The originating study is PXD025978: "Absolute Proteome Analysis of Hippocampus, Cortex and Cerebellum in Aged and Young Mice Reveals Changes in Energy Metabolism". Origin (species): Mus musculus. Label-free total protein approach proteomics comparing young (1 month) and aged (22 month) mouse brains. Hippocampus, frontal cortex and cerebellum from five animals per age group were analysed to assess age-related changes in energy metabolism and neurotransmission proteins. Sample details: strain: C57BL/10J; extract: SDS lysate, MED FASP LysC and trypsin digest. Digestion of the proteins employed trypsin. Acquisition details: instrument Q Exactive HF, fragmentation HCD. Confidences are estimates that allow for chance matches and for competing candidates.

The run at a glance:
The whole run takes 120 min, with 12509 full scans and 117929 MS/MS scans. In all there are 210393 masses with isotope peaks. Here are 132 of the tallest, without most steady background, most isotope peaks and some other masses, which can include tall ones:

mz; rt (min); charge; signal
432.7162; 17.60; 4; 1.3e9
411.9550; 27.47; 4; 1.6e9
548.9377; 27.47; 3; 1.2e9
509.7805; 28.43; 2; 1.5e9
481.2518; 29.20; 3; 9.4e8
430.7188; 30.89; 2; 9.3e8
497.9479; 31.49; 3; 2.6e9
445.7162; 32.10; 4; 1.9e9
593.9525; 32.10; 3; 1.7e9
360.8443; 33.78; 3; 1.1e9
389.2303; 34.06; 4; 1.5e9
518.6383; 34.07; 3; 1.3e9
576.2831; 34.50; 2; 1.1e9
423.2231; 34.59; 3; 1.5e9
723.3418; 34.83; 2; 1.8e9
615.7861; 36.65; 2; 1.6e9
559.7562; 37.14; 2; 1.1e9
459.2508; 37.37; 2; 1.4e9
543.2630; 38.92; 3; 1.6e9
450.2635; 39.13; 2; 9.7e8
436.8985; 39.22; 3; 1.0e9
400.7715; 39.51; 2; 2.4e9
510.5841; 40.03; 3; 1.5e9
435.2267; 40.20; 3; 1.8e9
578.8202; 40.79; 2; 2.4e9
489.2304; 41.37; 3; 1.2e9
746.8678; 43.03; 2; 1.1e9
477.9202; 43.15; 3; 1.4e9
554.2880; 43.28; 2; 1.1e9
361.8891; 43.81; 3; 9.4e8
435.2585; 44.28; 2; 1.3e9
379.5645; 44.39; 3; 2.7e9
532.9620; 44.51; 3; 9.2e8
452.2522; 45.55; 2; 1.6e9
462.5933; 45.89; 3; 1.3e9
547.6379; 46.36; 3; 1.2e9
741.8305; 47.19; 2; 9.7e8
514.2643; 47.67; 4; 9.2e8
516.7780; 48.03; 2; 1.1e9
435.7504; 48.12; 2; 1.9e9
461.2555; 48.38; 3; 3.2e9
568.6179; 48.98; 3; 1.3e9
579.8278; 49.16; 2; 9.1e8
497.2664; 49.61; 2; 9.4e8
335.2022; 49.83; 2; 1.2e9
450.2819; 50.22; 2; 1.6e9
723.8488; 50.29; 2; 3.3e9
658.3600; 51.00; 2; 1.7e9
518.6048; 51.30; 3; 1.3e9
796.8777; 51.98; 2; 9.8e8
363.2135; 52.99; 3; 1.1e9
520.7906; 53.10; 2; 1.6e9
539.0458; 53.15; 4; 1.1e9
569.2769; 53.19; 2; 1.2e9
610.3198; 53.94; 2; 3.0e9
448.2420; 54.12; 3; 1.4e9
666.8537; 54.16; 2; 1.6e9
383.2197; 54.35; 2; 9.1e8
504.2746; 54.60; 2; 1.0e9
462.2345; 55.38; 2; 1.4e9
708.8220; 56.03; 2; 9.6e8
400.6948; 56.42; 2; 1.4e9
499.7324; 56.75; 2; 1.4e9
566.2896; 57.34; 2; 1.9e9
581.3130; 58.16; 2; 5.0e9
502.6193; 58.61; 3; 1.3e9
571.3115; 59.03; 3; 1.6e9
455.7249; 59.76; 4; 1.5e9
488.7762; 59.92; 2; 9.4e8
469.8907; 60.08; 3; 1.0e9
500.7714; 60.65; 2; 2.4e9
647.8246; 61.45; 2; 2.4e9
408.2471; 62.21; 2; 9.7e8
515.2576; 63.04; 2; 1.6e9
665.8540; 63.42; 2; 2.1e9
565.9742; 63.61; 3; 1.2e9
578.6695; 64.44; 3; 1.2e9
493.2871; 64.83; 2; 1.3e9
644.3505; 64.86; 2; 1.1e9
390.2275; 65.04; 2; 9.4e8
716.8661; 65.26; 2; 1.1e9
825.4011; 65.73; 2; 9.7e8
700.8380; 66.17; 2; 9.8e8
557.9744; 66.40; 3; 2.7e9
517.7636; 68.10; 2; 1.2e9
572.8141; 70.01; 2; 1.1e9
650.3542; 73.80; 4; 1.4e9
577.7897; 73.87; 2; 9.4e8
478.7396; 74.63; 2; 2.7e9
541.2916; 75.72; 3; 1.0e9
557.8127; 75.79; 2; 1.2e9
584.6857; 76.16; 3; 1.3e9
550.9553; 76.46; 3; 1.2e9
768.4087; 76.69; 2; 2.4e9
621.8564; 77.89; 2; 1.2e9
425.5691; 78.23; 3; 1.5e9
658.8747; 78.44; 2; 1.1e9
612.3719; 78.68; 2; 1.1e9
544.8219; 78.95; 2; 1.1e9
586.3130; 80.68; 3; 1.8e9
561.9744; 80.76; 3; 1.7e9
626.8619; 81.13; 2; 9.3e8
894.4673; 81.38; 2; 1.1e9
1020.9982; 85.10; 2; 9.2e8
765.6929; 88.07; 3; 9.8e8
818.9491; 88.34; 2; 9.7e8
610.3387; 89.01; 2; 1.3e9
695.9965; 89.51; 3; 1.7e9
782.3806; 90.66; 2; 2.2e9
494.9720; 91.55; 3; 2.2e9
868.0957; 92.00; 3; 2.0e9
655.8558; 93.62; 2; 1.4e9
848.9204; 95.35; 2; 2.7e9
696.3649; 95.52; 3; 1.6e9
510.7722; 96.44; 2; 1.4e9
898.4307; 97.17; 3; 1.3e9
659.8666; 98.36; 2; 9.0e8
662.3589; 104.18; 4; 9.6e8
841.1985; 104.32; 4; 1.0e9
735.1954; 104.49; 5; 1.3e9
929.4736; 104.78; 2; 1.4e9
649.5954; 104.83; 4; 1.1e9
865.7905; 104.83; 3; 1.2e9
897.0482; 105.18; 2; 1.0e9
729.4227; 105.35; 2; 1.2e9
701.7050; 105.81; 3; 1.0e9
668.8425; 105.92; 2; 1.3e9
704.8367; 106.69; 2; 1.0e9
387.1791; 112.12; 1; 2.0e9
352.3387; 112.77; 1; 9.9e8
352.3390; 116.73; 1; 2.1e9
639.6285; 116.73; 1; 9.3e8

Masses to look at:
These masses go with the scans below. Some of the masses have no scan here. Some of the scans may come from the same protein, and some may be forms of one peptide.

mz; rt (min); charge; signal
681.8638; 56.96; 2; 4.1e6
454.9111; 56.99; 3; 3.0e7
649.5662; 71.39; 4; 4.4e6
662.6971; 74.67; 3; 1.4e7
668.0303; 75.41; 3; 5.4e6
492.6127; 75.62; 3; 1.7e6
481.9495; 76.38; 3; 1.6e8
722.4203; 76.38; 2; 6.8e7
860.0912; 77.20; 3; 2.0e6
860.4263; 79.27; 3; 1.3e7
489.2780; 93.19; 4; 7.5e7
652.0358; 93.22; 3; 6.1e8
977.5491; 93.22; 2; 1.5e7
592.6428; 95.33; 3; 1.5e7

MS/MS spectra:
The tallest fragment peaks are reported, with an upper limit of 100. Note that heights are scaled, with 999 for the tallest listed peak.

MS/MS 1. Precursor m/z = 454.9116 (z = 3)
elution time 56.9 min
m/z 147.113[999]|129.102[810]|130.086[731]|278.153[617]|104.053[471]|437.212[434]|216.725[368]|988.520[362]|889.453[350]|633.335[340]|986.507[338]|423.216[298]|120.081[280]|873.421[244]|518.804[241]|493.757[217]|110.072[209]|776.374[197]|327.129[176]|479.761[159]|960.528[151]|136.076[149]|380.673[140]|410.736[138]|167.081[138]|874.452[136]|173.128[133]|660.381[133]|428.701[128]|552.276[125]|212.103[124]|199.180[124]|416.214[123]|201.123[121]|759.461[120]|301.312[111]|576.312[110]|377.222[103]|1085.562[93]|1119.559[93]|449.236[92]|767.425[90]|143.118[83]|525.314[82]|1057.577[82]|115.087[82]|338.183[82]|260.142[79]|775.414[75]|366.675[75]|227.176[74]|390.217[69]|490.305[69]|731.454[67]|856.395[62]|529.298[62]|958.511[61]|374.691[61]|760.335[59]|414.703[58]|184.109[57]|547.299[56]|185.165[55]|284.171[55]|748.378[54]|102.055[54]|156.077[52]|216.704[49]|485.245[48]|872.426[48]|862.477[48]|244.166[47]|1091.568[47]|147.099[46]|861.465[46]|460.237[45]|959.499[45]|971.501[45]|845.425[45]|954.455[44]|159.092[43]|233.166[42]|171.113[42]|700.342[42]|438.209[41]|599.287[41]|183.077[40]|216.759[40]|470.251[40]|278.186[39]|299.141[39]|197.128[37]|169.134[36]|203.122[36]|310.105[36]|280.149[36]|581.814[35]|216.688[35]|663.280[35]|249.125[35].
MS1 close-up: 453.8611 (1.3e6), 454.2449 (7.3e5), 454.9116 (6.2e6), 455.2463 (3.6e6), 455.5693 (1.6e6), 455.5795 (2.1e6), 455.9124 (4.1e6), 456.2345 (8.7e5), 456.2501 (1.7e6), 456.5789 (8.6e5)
Putative peptide: PNDNRYLLVMK
Est. probability: 99%
Other candidates: none
Protein: Sodium/potassium-transporting ATPase subunit alpha-3 (Atp1a3, Q6PIC6)
Identified fragments: 104.05 (M immonium), 129.10 (y1-H2O), 130.09 (y1-NH3), 136.08 (Y immonium), 147.11 (y1), 184.11 (a2), 199.18 (int. LL-CO), 212.10 (b2), 227.18 (int. LL), 260.14 (y2-H2O), 278.15 (y2), 299.14 (b5++), 310.11 (b3-NH3), 327.13 (b3), 377.22 (y3), 380.67 (b6++), 428.70 (b7-NH3++), 437.21 (b7++), 449.24 (precursor-NH3+++), 485.25 (b8-NH3++), 490.31 (y4), 493.76 (b8++), 518.80 (y8++), 547.30 (int. NRYL), 576.31 (y9++), 633.34 (y10++), 760.34 (b6), 845.43 (a7), 856.40 (b7-NH3), 873.42 (b7), 958.51 (a8), 986.51 (b8), 1057.58 (a9), 1085.56 (b9)

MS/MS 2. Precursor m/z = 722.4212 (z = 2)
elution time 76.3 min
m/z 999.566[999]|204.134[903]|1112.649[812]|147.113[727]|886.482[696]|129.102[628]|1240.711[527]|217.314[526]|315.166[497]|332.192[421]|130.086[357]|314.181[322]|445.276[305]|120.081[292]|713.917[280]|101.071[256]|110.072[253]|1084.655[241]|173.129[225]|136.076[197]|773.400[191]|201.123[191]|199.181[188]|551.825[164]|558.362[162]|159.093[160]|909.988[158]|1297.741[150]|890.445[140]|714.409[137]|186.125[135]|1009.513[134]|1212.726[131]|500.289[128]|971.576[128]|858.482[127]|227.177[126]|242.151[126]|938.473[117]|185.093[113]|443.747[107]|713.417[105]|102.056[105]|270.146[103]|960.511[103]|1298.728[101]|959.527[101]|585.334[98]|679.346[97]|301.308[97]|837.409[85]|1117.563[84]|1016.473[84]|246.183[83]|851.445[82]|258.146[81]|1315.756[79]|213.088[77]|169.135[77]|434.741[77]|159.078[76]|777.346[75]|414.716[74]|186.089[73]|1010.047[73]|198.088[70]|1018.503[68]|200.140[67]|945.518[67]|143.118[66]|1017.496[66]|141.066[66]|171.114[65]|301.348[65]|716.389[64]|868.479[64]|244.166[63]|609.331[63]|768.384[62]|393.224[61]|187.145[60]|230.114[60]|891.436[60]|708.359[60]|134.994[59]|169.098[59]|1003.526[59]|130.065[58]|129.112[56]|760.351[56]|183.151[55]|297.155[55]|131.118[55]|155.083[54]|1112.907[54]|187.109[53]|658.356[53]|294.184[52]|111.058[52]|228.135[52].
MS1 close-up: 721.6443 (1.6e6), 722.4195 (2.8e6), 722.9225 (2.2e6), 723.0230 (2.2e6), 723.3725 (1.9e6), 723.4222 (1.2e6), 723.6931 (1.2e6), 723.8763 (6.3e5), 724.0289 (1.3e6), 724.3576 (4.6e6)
Putative peptide: ILDRCATILLQGK
Est. probability: 99%
Other candidates: none
Protein: Sodium/potassium-transporting ATPase subunit alpha-3 (Atp1a3, Q6PIC6)
Identified fragments: 101.07 (Q immonium), 129.10 (y1-H2O), 129.11 (R immonium), 130.09 (y1-NH3), 147.11 (y1), 186.09 (int. QG), 186.13 (y2-H2O), 187.11 (y2-NH3), 199.18 (a2), 204.13 (y2), 227.18 (b2), 242.15 (int. LQ), 314.18 (y3-H2O), 315.17 (y3-NH3), 332.19 (y3), 434.74 (b8-H2O++), 443.75 (b8++), 445.28 (y4), 500.29 (b9++), 551.83 (y10++), 558.36 (y5), 609.33 (y11++), 713.42 (precursor-H2O++), 713.92 (precursor-NH3++), 773.40 (b7), 868.48 (b8-H2O), 886.48 (b8), 971.58 (a9), 999.57 (b9), 1084.66 (a10), 1112.65 (b10), 1240.71 (b11), 1297.74 (b12)

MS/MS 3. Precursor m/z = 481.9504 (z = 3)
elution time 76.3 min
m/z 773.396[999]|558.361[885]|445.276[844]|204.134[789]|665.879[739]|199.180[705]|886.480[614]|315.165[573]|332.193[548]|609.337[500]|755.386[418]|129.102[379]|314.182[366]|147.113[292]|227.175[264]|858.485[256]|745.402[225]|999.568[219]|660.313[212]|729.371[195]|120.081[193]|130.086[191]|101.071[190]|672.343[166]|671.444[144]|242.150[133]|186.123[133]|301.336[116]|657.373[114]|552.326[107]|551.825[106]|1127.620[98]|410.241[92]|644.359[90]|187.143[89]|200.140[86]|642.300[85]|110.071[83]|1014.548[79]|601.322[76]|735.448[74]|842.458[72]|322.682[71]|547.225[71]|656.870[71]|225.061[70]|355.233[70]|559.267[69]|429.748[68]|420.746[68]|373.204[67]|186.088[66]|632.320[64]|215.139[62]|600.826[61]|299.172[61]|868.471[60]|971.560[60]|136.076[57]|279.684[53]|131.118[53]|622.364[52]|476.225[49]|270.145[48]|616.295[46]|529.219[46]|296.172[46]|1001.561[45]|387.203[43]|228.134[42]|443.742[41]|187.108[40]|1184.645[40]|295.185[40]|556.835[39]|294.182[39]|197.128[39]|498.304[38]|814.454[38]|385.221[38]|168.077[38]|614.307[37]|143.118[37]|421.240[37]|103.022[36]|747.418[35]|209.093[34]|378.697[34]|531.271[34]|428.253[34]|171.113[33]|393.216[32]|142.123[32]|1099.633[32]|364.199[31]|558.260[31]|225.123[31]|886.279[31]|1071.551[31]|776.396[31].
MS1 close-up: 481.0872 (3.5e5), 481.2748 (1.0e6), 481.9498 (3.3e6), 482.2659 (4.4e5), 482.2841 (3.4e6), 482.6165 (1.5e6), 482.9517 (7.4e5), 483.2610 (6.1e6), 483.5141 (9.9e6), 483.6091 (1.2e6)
The same neutral mass as scan 2, in a different charge state and at about the same time. Shared peaks include scan 2's b9, y1, y2, y3, y4, y5, y10++ and y11++.
Putative peptide: ILDRCATILLQGK
Est. probability: 99%
Other candidates: none
Protein: Sodium/potassium-transporting ATPase subunit alpha-3 (Atp1a3, Q6PIC6)
Identified fragments: 101.07 (Q immonium), 129.10 (y1-H2O), 130.09 (y1-NH3), 147.11 (y1), 186.09 (int. QG), 186.12 (y2-H2O), 187.11 (y2-NH3), 187.14 (int. TI-CO), 197.13 (int. TI-H2O), 199.18 (a2), 204.13 (y2), 215.14 (int. TI), 227.18 (b2), 242.15 (int. LQ), 279.68 (y5++), 299.17 (int. LQG), 314.18 (y3-H2O), 315.17 (y3-NH3), 332.19 (y3), 355.23 (int. LLQ), 385.22 (int. LDR), 387.20 (b7++), 428.25 (y4-NH3), 443.74 (b8++), 445.28 (y4), 498.30 (b4), 551.83 (y10++), 552.33 (y10++ isotope), 558.36 (y5), 600.83 (y11-NH3++), 609.34 (y11++), 656.87 (y12-H2O++), 657.37 (y12-H2O++ isotope), 665.88 (y12++), 671.44 (y6), 745.40 (a7), 755.39 (b7-H2O), 773.40 (b7), 858.49 (a8), 868.47 (b8-H2O), 886.48 (b8), 999.57 (b9)

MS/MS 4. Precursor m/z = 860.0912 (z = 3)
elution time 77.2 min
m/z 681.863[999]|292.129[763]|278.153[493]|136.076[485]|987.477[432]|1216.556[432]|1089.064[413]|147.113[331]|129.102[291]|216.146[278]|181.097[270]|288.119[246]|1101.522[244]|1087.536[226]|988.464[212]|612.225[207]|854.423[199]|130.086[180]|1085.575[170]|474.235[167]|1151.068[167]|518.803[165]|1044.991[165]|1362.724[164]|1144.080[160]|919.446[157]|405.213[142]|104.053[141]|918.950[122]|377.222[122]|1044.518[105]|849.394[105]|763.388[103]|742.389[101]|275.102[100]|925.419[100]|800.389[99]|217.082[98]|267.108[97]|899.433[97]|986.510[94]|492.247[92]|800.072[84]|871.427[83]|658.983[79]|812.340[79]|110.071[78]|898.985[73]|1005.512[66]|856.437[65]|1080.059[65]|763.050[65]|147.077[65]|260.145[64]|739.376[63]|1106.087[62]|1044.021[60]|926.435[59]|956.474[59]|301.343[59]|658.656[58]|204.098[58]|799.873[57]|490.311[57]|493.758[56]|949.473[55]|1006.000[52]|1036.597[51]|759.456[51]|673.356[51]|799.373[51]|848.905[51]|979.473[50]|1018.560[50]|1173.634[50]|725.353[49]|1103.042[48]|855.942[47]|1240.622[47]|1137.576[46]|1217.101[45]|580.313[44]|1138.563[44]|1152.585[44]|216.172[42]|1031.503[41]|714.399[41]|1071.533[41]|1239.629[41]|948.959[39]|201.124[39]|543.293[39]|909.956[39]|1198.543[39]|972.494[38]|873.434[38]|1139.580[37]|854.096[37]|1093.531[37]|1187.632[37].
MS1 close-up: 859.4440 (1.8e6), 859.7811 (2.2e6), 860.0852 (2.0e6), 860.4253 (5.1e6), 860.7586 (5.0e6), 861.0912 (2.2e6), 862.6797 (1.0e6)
Compared with scan 1, this peptide measures about 1215.54 Da heavier. Shared peaks include scan 1's y1, y2, y3, y4 and y8++. Shifted by that mass, divided by the ion's charge: scan 1's b7++ to 1044.99 (b17++ here).
Putative peptide: YQLSIHETEDPNDNRYLLVMK
Est. probability: 99%
Other candidates: none
Protein: Sodium/potassium-transporting ATPase subunit alpha-3 (Atp1a3, Q6PIC6)
Identified fragments: 104.05 (M immonium), 110.07 (H immonium), 129.10 (y1-H2O), 130.09 (y1-NH3), 136.08 (Y immonium), 147.11 (y1), 201.12 (int. LS), 260.15 (y2-H2O), 267.11 (int. HE), 275.10 (b2-NH3), 278.15 (y2), 292.13 (b2), 377.22 (y3), 405.21 (b3), 474.24 (b4-H2O), 490.31 (y4), 492.25 (b4), 518.80 (y8++), 673.36 (y11-NH3++), 681.86 (y11++), 714.40 (a6), 725.35 (b6-NH3), 739.38 (y12++), 742.39 (b6), 763.05 (y19+++), 763.39 (y19+++ isotope), 854.10 (precursor-H2O+++), 854.42 (y14++), 871.43 (b7), 918.95 (y15++), 919.45 (y15++ isotope), 972.49 (b8), 987.48 (y16++), 1036.60 (y8), 1044.02 (y17++), 1044.52 (y17++ isotope), 1044.99 (b17++), 1087.54 (y18++), 1101.52 (b9), 1144.08 (y19++), 1151.07 (b19++), 1198.54 (b10-H2O), 1216.56 (b10), 1362.72 (y11)

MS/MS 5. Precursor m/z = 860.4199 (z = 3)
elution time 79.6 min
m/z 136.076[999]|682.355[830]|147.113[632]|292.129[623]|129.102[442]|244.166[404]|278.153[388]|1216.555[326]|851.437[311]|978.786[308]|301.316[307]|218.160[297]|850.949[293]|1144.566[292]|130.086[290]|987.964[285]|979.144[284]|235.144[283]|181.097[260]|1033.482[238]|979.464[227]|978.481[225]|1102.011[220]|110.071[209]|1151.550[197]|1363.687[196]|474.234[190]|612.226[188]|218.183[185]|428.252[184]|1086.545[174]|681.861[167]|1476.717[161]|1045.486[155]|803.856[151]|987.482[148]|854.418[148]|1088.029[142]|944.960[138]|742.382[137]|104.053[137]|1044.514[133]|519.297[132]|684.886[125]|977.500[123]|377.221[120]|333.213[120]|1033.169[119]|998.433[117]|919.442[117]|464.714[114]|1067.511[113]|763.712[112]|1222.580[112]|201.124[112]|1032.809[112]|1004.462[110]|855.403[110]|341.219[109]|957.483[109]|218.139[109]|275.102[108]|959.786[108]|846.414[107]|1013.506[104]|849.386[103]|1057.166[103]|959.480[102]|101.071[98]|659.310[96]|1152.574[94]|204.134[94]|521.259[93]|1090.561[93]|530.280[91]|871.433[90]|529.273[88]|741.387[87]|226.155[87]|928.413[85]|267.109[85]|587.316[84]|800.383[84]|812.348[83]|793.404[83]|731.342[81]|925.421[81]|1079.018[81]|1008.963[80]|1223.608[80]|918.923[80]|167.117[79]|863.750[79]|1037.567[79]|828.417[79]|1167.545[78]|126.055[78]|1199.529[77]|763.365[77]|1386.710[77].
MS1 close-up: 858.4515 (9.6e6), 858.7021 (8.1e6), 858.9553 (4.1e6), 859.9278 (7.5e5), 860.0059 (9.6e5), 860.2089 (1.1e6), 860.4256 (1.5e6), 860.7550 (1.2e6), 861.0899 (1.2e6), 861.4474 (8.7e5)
Against scan 4, this peptide measures about 0.99 Da heavier. The peaks in common include that scan's b2, b6, b7, b10, y1, y2 and y3. Moved by the same mass, divided by the ion's charge: that scan's b17++ to 1045.49, b19++ to 1151.55, y8 to 1037.57, y8++ to 519.30, y11 to 1363.69.
Putative peptide: YQLSIHETEDPNDN(deam)RYLLVMK
Est. probability: 90%
Other candidates: none
Protein: Sodium/potassium-transporting ATPase subunit alpha-3 (Atp1a3, Q6PIC6)
Identified fragments: 101.07 (Q immonium), 104.05 (M immonium), 110.07 (H immonium), 129.10 (y1-H2O), 130.09 (y1-NH3), 136.08 (Y immonium), 147.11 (y1), 201.12 (int. LS), 267.11 (int. HE), 275.10 (b2-NH3), 278.15 (y2), 292.13 (b2), 377.22 (y3), 474.23 (b4-H2O), 519.30 (y8++), 587.32 (b5-H2O), 682.36 (y11++), 731.34 (y12-NH3++), 742.38 (b6), 846.41 (y14-NH3++), 854.42 (precursor-H2O+++), 871.43 (b7), 919.44 (y15++), 979.46 (y16-NH3++), 987.96 (y16++), 1037.57 (y8), 1044.51 (y17++), 1045.49 (b17++), 1079.02 (y18-H2O++), 1088.03 (y18++), 1102.01 (b18++), 1144.57 (y19++), 1151.55 (b19++), 1199.53 (b10-NH3), 1216.56 (b10), 1363.69 (y11)

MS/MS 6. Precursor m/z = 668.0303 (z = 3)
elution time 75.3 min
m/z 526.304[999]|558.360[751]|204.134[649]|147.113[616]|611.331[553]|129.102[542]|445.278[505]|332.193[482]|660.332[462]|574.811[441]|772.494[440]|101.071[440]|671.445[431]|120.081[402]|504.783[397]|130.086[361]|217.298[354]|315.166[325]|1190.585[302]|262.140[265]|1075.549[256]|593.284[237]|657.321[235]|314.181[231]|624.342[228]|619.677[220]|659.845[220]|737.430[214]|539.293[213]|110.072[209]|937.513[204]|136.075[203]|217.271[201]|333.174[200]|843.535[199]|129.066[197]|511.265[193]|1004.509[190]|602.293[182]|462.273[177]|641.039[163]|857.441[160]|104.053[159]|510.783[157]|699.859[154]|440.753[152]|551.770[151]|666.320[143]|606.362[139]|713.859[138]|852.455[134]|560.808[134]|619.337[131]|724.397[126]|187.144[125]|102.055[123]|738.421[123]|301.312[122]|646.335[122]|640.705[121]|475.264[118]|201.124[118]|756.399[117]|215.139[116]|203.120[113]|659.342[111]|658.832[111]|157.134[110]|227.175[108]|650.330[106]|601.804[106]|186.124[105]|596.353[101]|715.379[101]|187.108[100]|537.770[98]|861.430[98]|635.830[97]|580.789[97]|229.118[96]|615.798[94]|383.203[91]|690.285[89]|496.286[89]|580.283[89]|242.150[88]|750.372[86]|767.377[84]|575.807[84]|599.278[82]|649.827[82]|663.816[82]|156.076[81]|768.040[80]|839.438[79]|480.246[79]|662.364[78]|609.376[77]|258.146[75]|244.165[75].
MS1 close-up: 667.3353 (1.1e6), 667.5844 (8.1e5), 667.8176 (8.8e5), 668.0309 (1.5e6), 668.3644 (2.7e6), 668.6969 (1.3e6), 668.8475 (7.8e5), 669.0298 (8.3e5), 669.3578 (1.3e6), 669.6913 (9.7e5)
Against scan 3, this peptide measures about 558.24 Da heavier. Recurring here: scan 3's y1, y2, y3, y4, y5 and y6. Moved by the same mass, divided by the ion's charge: scan 3's b7++ to 666.32 (b12++ here).
Putative peptide: GAPERILDRC(triox)ATILLQGK
Est. probability: 90%
Other candidates: none
Protein: Sodium/potassium-transporting ATPase subunit alpha-3 (Atp1a3, Q6PIC6)
Identified fragments: 101.07 (a2), 102.06 (E immonium), 129.07 (b2), 129.10 (y1-H2O), 130.09 (y1-NH3), 147.11 (y1), 186.12 (y2-H2O), 187.11 (y2-NH3), 204.13 (y2), 314.18 (y3-H2O), 315.17 (y3-NH3), 332.19 (y3), 383.20 (int. PER), 445.28 (y4), 496.29 (int. PERI), 504.78 (b9++), 511.27 (b5), 558.36 (y5), 580.28 (b10++), 580.79 (b10++ isotope), 596.35 (a6), 609.38 (int. PERIL), 615.80 (b11++), 624.34 (b6), 657.32 (b12-H2O++), 666.32 (b12++), 671.45 (y6), 713.86 (b13-H2O++), 724.40 (int. PERILD), 737.43 (b7), 772.49 (y7), 843.54 (y8), 852.46 (b8), 937.51 (y16++)

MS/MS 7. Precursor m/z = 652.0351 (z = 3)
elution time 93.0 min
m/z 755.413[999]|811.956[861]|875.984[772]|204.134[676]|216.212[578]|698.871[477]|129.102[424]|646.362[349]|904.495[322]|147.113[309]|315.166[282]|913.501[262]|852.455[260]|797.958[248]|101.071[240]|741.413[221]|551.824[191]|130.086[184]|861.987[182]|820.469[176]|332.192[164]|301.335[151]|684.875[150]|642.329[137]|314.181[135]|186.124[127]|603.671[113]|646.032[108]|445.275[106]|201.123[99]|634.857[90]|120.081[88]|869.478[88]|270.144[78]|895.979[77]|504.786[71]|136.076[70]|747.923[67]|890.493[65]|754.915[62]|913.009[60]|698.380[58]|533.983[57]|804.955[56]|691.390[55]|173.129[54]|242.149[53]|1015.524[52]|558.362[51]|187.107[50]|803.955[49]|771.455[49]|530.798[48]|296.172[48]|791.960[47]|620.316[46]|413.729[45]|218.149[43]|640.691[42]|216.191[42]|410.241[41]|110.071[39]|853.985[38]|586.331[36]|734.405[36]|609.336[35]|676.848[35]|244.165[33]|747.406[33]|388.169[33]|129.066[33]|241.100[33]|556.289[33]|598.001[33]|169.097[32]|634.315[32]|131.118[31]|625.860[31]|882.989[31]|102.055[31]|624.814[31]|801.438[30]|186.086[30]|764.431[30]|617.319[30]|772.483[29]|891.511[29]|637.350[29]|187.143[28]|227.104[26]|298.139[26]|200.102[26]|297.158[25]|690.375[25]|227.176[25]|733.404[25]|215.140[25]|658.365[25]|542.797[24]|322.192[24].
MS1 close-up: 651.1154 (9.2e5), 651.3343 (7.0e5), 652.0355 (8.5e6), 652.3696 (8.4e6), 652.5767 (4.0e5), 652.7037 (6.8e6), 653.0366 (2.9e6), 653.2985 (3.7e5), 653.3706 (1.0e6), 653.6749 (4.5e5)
Relative to scan 6, this peptide measures about 47.99 Da lighter. The peaks in common include scan 6's b2, b8, b9++, y1, y2, y3, y4 and y5. Moved by the same mass, divided by the ion's charge: that scan's b10++ to 556.29, b12++ to 642.33.
Putative peptide: GAPERILDRCATILLQGK
Est. probability: 99%
Other candidates: none
Protein: Sodium/potassium-transporting ATPase subunit alpha-3 (Atp1a3, Q6PIC6)
Identified fragments: 101.07 (a2), 102.06 (E immonium), 129.07 (b2), 129.10 (y1-H2O), 130.09 (y1-NH3), 147.11 (y1), 169.10 (int. AP), 186.09 (int. QG), 186.12 (y2-H2O), 187.11 (y2-NH3), 187.14 (int. TI-CO), 204.13 (y2), 215.14 (int. TI), 227.10 (int. PE), 227.18 (int. IL), 242.15 (int. LQ), 298.14 (int. APE), 314.18 (y3-H2O), 315.17 (y3-NH3), 332.19 (y3), 445.28 (y4), 504.79 (b9++), 551.82 (y10++), 556.29 (b10++), 558.36 (y5), 609.34 (y11++), 642.33 (b12++), 646.03 (precursor-H2O+++), 646.36 (precursor-NH3+++), 698.87 (b13++), 755.41 (b14++), 791.96 (y14-NH3++), 811.96 (b15++), 852.46 (b8), 875.98 (b16++), 895.98 (b17-NH3++), 904.50 (b17++)

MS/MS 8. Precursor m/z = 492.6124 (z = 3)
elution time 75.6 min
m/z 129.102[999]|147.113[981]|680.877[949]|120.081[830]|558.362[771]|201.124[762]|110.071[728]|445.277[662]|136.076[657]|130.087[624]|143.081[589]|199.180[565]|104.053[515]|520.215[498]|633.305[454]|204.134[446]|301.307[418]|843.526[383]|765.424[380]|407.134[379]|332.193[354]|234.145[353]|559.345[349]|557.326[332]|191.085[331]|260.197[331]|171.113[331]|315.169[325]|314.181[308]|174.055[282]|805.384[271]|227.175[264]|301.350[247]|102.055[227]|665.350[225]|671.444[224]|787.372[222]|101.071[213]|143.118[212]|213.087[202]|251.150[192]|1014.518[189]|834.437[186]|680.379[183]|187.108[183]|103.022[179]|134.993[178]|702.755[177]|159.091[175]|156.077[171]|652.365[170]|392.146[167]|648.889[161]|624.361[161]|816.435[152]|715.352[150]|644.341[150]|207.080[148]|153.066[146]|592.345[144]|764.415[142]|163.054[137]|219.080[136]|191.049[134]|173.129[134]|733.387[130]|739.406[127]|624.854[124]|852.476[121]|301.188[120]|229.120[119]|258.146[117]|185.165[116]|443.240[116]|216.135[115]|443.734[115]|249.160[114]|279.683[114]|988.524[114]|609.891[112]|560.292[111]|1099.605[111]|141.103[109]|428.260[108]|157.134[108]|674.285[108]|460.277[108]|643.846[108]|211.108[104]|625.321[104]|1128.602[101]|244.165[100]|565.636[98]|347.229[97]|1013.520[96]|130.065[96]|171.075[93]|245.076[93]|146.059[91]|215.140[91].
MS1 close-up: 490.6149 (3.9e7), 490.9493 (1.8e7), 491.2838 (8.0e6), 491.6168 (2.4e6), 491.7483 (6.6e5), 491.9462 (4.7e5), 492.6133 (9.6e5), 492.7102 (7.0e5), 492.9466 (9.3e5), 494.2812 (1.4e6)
Relative to scan 3, the neutral mass is about 31.99 Da heavier. The peaks in common include scan 3's b2, y1, y2, y3, y4, y5, y5++ and y6. Moved by the same mass: scan 3's b7 to 805.38.
Putative peptide: ILDRC(diox)ATILLQGK
Est. probability: 85%
Other candidates: something unlisted (prob. 15%)
Protein: Sodium/potassium-transporting ATPase subunit alpha-3 (Atp1a3, Q6PIC6)
Identified fragments: 101.07 (Q immonium), 129.10 (y1-H2O), 130.09 (y1-NH3), 147.11 (y1), 187.11 (y2-NH3), 199.18 (a2), 204.13 (y2), 227.18 (b2), 279.68 (y5++), 314.18 (y3-H2O), 315.17 (y3-NH3), 332.19 (y3), 407.13 (int. DRC(diox)), 445.28 (y4), 520.22 (int. LDRC(diox)), 558.36 (y5), 633.31 (b5), 671.44 (y6), 787.37 (b7-H2O), 805.38 (b7), 843.53 (y8), 1014.52 (b9-NH3)

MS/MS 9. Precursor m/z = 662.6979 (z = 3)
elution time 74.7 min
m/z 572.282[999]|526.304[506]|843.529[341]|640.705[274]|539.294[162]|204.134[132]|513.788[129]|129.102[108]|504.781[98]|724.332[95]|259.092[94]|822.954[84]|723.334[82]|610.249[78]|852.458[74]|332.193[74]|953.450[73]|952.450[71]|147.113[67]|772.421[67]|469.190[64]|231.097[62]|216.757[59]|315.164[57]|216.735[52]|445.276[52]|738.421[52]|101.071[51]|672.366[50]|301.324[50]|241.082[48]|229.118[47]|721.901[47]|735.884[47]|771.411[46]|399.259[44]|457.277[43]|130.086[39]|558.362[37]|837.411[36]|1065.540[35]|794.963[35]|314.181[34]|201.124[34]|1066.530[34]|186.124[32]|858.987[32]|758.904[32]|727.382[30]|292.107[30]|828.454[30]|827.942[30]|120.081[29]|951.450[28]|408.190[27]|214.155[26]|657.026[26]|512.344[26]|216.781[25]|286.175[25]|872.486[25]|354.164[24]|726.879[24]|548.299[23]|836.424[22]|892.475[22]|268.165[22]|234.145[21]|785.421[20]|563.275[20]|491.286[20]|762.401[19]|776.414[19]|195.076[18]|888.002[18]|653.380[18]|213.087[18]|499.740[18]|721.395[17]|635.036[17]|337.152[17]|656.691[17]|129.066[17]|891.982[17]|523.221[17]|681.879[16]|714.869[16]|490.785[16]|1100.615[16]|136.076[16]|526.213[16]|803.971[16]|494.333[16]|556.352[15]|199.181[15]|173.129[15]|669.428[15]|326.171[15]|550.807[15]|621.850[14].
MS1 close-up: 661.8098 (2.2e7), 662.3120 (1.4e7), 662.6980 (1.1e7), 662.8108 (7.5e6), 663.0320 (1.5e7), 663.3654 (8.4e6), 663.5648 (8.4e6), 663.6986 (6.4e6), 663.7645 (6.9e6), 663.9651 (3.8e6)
Relative to scan 7, the neutral mass is about 31.99 Da heavier. Recurring here: scan 7's b2, b8, b9++, y1, y2, y3, y4 and y5. Moved by the same mass, divided by the ion's charge: that scan's b10++ to 572.28, b13++ to 714.87, b14++ to 771.41, b16++ to 891.98.
Putative peptide: GAPERILDRC(diox)ATILLQGK
Est. probability: 90%
Other candidates: none
Protein: Sodium/potassium-transporting ATPase subunit alpha-3 (Atp1a3, Q6PIC6)
Identified fragments: 101.07 (a2), 129.07 (b2), 129.10 (y1-H2O), 130.09 (y1-NH3), 147.11 (y1), 186.12 (y2-H2O), 204.13 (y2), 268.17 (int. ATI-H2O), 286.18 (int. ATI), 314.18 (y3-H2O), 315.16 (y3-NH3), 332.19 (y3), 337.15 (b4-H2O), 399.26 (int. ATIL), 445.28 (y4), 504.78 (b9++), 558.36 (y5), 563.28 (b10-H2O++), 572.28 (b10++), 656.69 (precursor-H2O+++), 657.03 (precursor-NH3+++), 681.88 (y12++), 714.87 (b13++), 738.42 (y13++), 762.40 (b14-H2O++), 771.41 (b14++), 843.53 (y8), 852.46 (b8), 891.98 (b16++)

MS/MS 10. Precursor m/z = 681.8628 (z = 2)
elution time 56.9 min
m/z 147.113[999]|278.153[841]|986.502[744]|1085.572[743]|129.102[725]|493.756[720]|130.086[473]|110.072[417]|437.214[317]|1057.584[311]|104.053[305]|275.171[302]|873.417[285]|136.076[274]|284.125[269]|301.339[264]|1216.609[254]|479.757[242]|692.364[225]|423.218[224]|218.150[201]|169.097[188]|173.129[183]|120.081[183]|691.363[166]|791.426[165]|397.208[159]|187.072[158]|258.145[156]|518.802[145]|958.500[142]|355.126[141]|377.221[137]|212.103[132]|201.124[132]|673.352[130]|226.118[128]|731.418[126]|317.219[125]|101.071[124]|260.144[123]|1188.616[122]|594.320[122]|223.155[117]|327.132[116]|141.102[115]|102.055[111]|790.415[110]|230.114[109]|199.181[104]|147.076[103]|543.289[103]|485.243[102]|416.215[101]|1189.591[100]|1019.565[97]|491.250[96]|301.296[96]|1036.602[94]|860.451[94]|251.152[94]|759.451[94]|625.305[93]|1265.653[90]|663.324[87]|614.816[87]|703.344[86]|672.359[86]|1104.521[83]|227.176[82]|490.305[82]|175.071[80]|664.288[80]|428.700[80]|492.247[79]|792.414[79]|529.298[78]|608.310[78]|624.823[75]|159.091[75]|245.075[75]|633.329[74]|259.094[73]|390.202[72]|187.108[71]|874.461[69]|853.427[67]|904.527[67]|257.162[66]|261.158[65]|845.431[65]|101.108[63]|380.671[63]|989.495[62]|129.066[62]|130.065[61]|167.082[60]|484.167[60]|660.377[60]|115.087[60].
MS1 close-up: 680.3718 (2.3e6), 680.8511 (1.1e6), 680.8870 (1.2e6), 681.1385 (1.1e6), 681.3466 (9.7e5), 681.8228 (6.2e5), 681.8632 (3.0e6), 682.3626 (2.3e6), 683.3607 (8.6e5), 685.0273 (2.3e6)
Same neutral mass as scan 1, in a different charge state and at about the same time. Shared peaks include scan 1's b8, b8++, b9, y1, y2, y3, y4 and y8++.
Putative peptide: PNDNRYLLVMK
Est. probability: 99%
Other candidates: none
Protein: Sodium/potassium-transporting ATPase subunit alpha-3 (Atp1a3, Q6PIC6)
Identified fragments: 101.11 (K immonium), 104.05 (M immonium), 129.10 (y1-H2O), 130.09 (y1-NH3), 136.08 (Y immonium), 147.11 (y1), 199.18 (int. LL-CO), 212.10 (b2), 227.18 (int. LL), 260.14 (y2-H2O), 278.15 (y2), 327.13 (b3), 377.22 (y3), 380.67 (b6++), 428.70 (b7-NH3++), 437.21 (b7++), 485.24 (b8-NH3++), 490.31 (y4), 493.76 (b8++), 518.80 (y8++), 543.29 (b9++), 624.82 (y10-NH3++), 673.35 (precursor-NH3++), 845.43 (a7), 873.42 (b7), 986.50 (b8), 1019.57 (y8-NH3), 1036.60 (y8), 1057.58 (a9), 1085.57 (b9), 1188.62 (a10), 1216.61 (b10)

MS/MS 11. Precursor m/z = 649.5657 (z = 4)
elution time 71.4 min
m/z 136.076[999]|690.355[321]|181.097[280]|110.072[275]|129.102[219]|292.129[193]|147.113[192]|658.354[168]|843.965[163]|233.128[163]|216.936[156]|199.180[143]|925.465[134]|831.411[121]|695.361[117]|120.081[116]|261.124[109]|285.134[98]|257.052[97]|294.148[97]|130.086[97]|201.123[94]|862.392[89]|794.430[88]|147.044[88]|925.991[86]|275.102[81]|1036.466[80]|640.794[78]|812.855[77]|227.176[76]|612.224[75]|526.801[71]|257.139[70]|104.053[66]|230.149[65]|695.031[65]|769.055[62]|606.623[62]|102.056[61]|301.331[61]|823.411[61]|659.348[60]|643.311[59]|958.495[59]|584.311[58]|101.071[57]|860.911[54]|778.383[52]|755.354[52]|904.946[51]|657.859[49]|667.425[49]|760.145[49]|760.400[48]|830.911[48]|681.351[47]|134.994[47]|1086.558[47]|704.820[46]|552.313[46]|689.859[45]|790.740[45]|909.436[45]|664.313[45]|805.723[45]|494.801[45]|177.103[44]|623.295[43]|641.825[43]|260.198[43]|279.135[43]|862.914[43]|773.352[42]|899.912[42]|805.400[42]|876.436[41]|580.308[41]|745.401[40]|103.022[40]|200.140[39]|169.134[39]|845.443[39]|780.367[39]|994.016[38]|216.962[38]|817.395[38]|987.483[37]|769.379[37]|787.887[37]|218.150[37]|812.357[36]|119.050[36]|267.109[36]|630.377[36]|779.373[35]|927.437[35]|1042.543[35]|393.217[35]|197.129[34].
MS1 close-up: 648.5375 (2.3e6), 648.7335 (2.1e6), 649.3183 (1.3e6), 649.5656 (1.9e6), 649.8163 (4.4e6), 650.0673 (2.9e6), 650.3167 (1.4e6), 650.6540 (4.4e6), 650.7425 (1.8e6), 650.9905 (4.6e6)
Compared with scan 5, this peptide measures about 16.00 Da heavier. The peaks in common include scan 5's b2 and y1. Moved by the same mass, divided by the ion's charge: scan 5's y2 to 294.15, y3 to 393.22, y11++ to 690.36, y15++ to 927.44.
Putative peptide: YQLSIHETEDPN(deam)DNRYLLVM(ox)K
Est. probability: 95%
Other candidates: none
Protein: Sodium/potassium-transporting ATPase subunit alpha-3 (Atp1a3, Q6PIC6)
Identified fragments: 101.07 (Q immonium), 102.06 (E immonium), 104.05 (M immonium), 110.07 (H immonium), 129.10 (y1-H2O), 130.09 (y1-NH3), 136.08 (Y immonium), 147.11 (y1), 230.15 (y2-CH4SO), 275.10 (b2-NH3), 292.13 (b2), 294.15 (y2), 393.22 (y3), 494.80 (y8-CH4SO++), 526.80 (y8++), 552.31 (y9-CH4SO++), 584.31 (y9++), 641.83 (y10++), 658.35 (y11-CH4SO++), 664.31 (y16+++), 681.35 (y11-H2O++), 690.36 (y11++), 830.91 (y14-CH4SO++), 862.91 (y14++), 927.44 (y15++), 1036.47 (b17-H2O++)

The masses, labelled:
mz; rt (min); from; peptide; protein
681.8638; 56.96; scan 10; PNDNRYLLVMK; Atp1a3
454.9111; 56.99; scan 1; PNDNRYLLVMK; Atp1a3
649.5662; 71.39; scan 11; YQLSIHETEDPN(deam)DNRYLLVM(ox)K; Atp1a3
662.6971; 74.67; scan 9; GAPERILDRC(diox)ATILLQGK; Atp1a3
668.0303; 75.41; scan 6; GAPERILDRC(triox)ATILLQGK; Atp1a3
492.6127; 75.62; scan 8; ILDRC(diox)ATILLQGK; Atp1a3
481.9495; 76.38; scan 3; ILDRCATILLQGK; Atp1a3
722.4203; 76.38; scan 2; ILDRCATILLQGK; Atp1a3
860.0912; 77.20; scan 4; YQLSIHETEDPNDNRYLLVMK; Atp1a3
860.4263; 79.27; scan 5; YQLSIHETEDPNDN(deam)RYLLVMK; Atp1a3
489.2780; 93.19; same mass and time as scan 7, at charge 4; GAPERILDRCATILLQGK; Atp1a3
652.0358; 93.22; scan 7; GAPERILDRCATILLQGK; Atp1a3
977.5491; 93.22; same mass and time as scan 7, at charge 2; GAPERILDRCATILLQGK; Atp1a3
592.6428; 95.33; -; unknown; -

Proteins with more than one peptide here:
- Scans 1, 2, 3, 4, 5, 6, 7, 8, 9, 10 and 11: 4 peptides of Sodium/potassium-transporting ATPase subunit alpha-3 (Atp1a3, Q6PIC6). These scans cover residues 478-516 of its 1013 residues.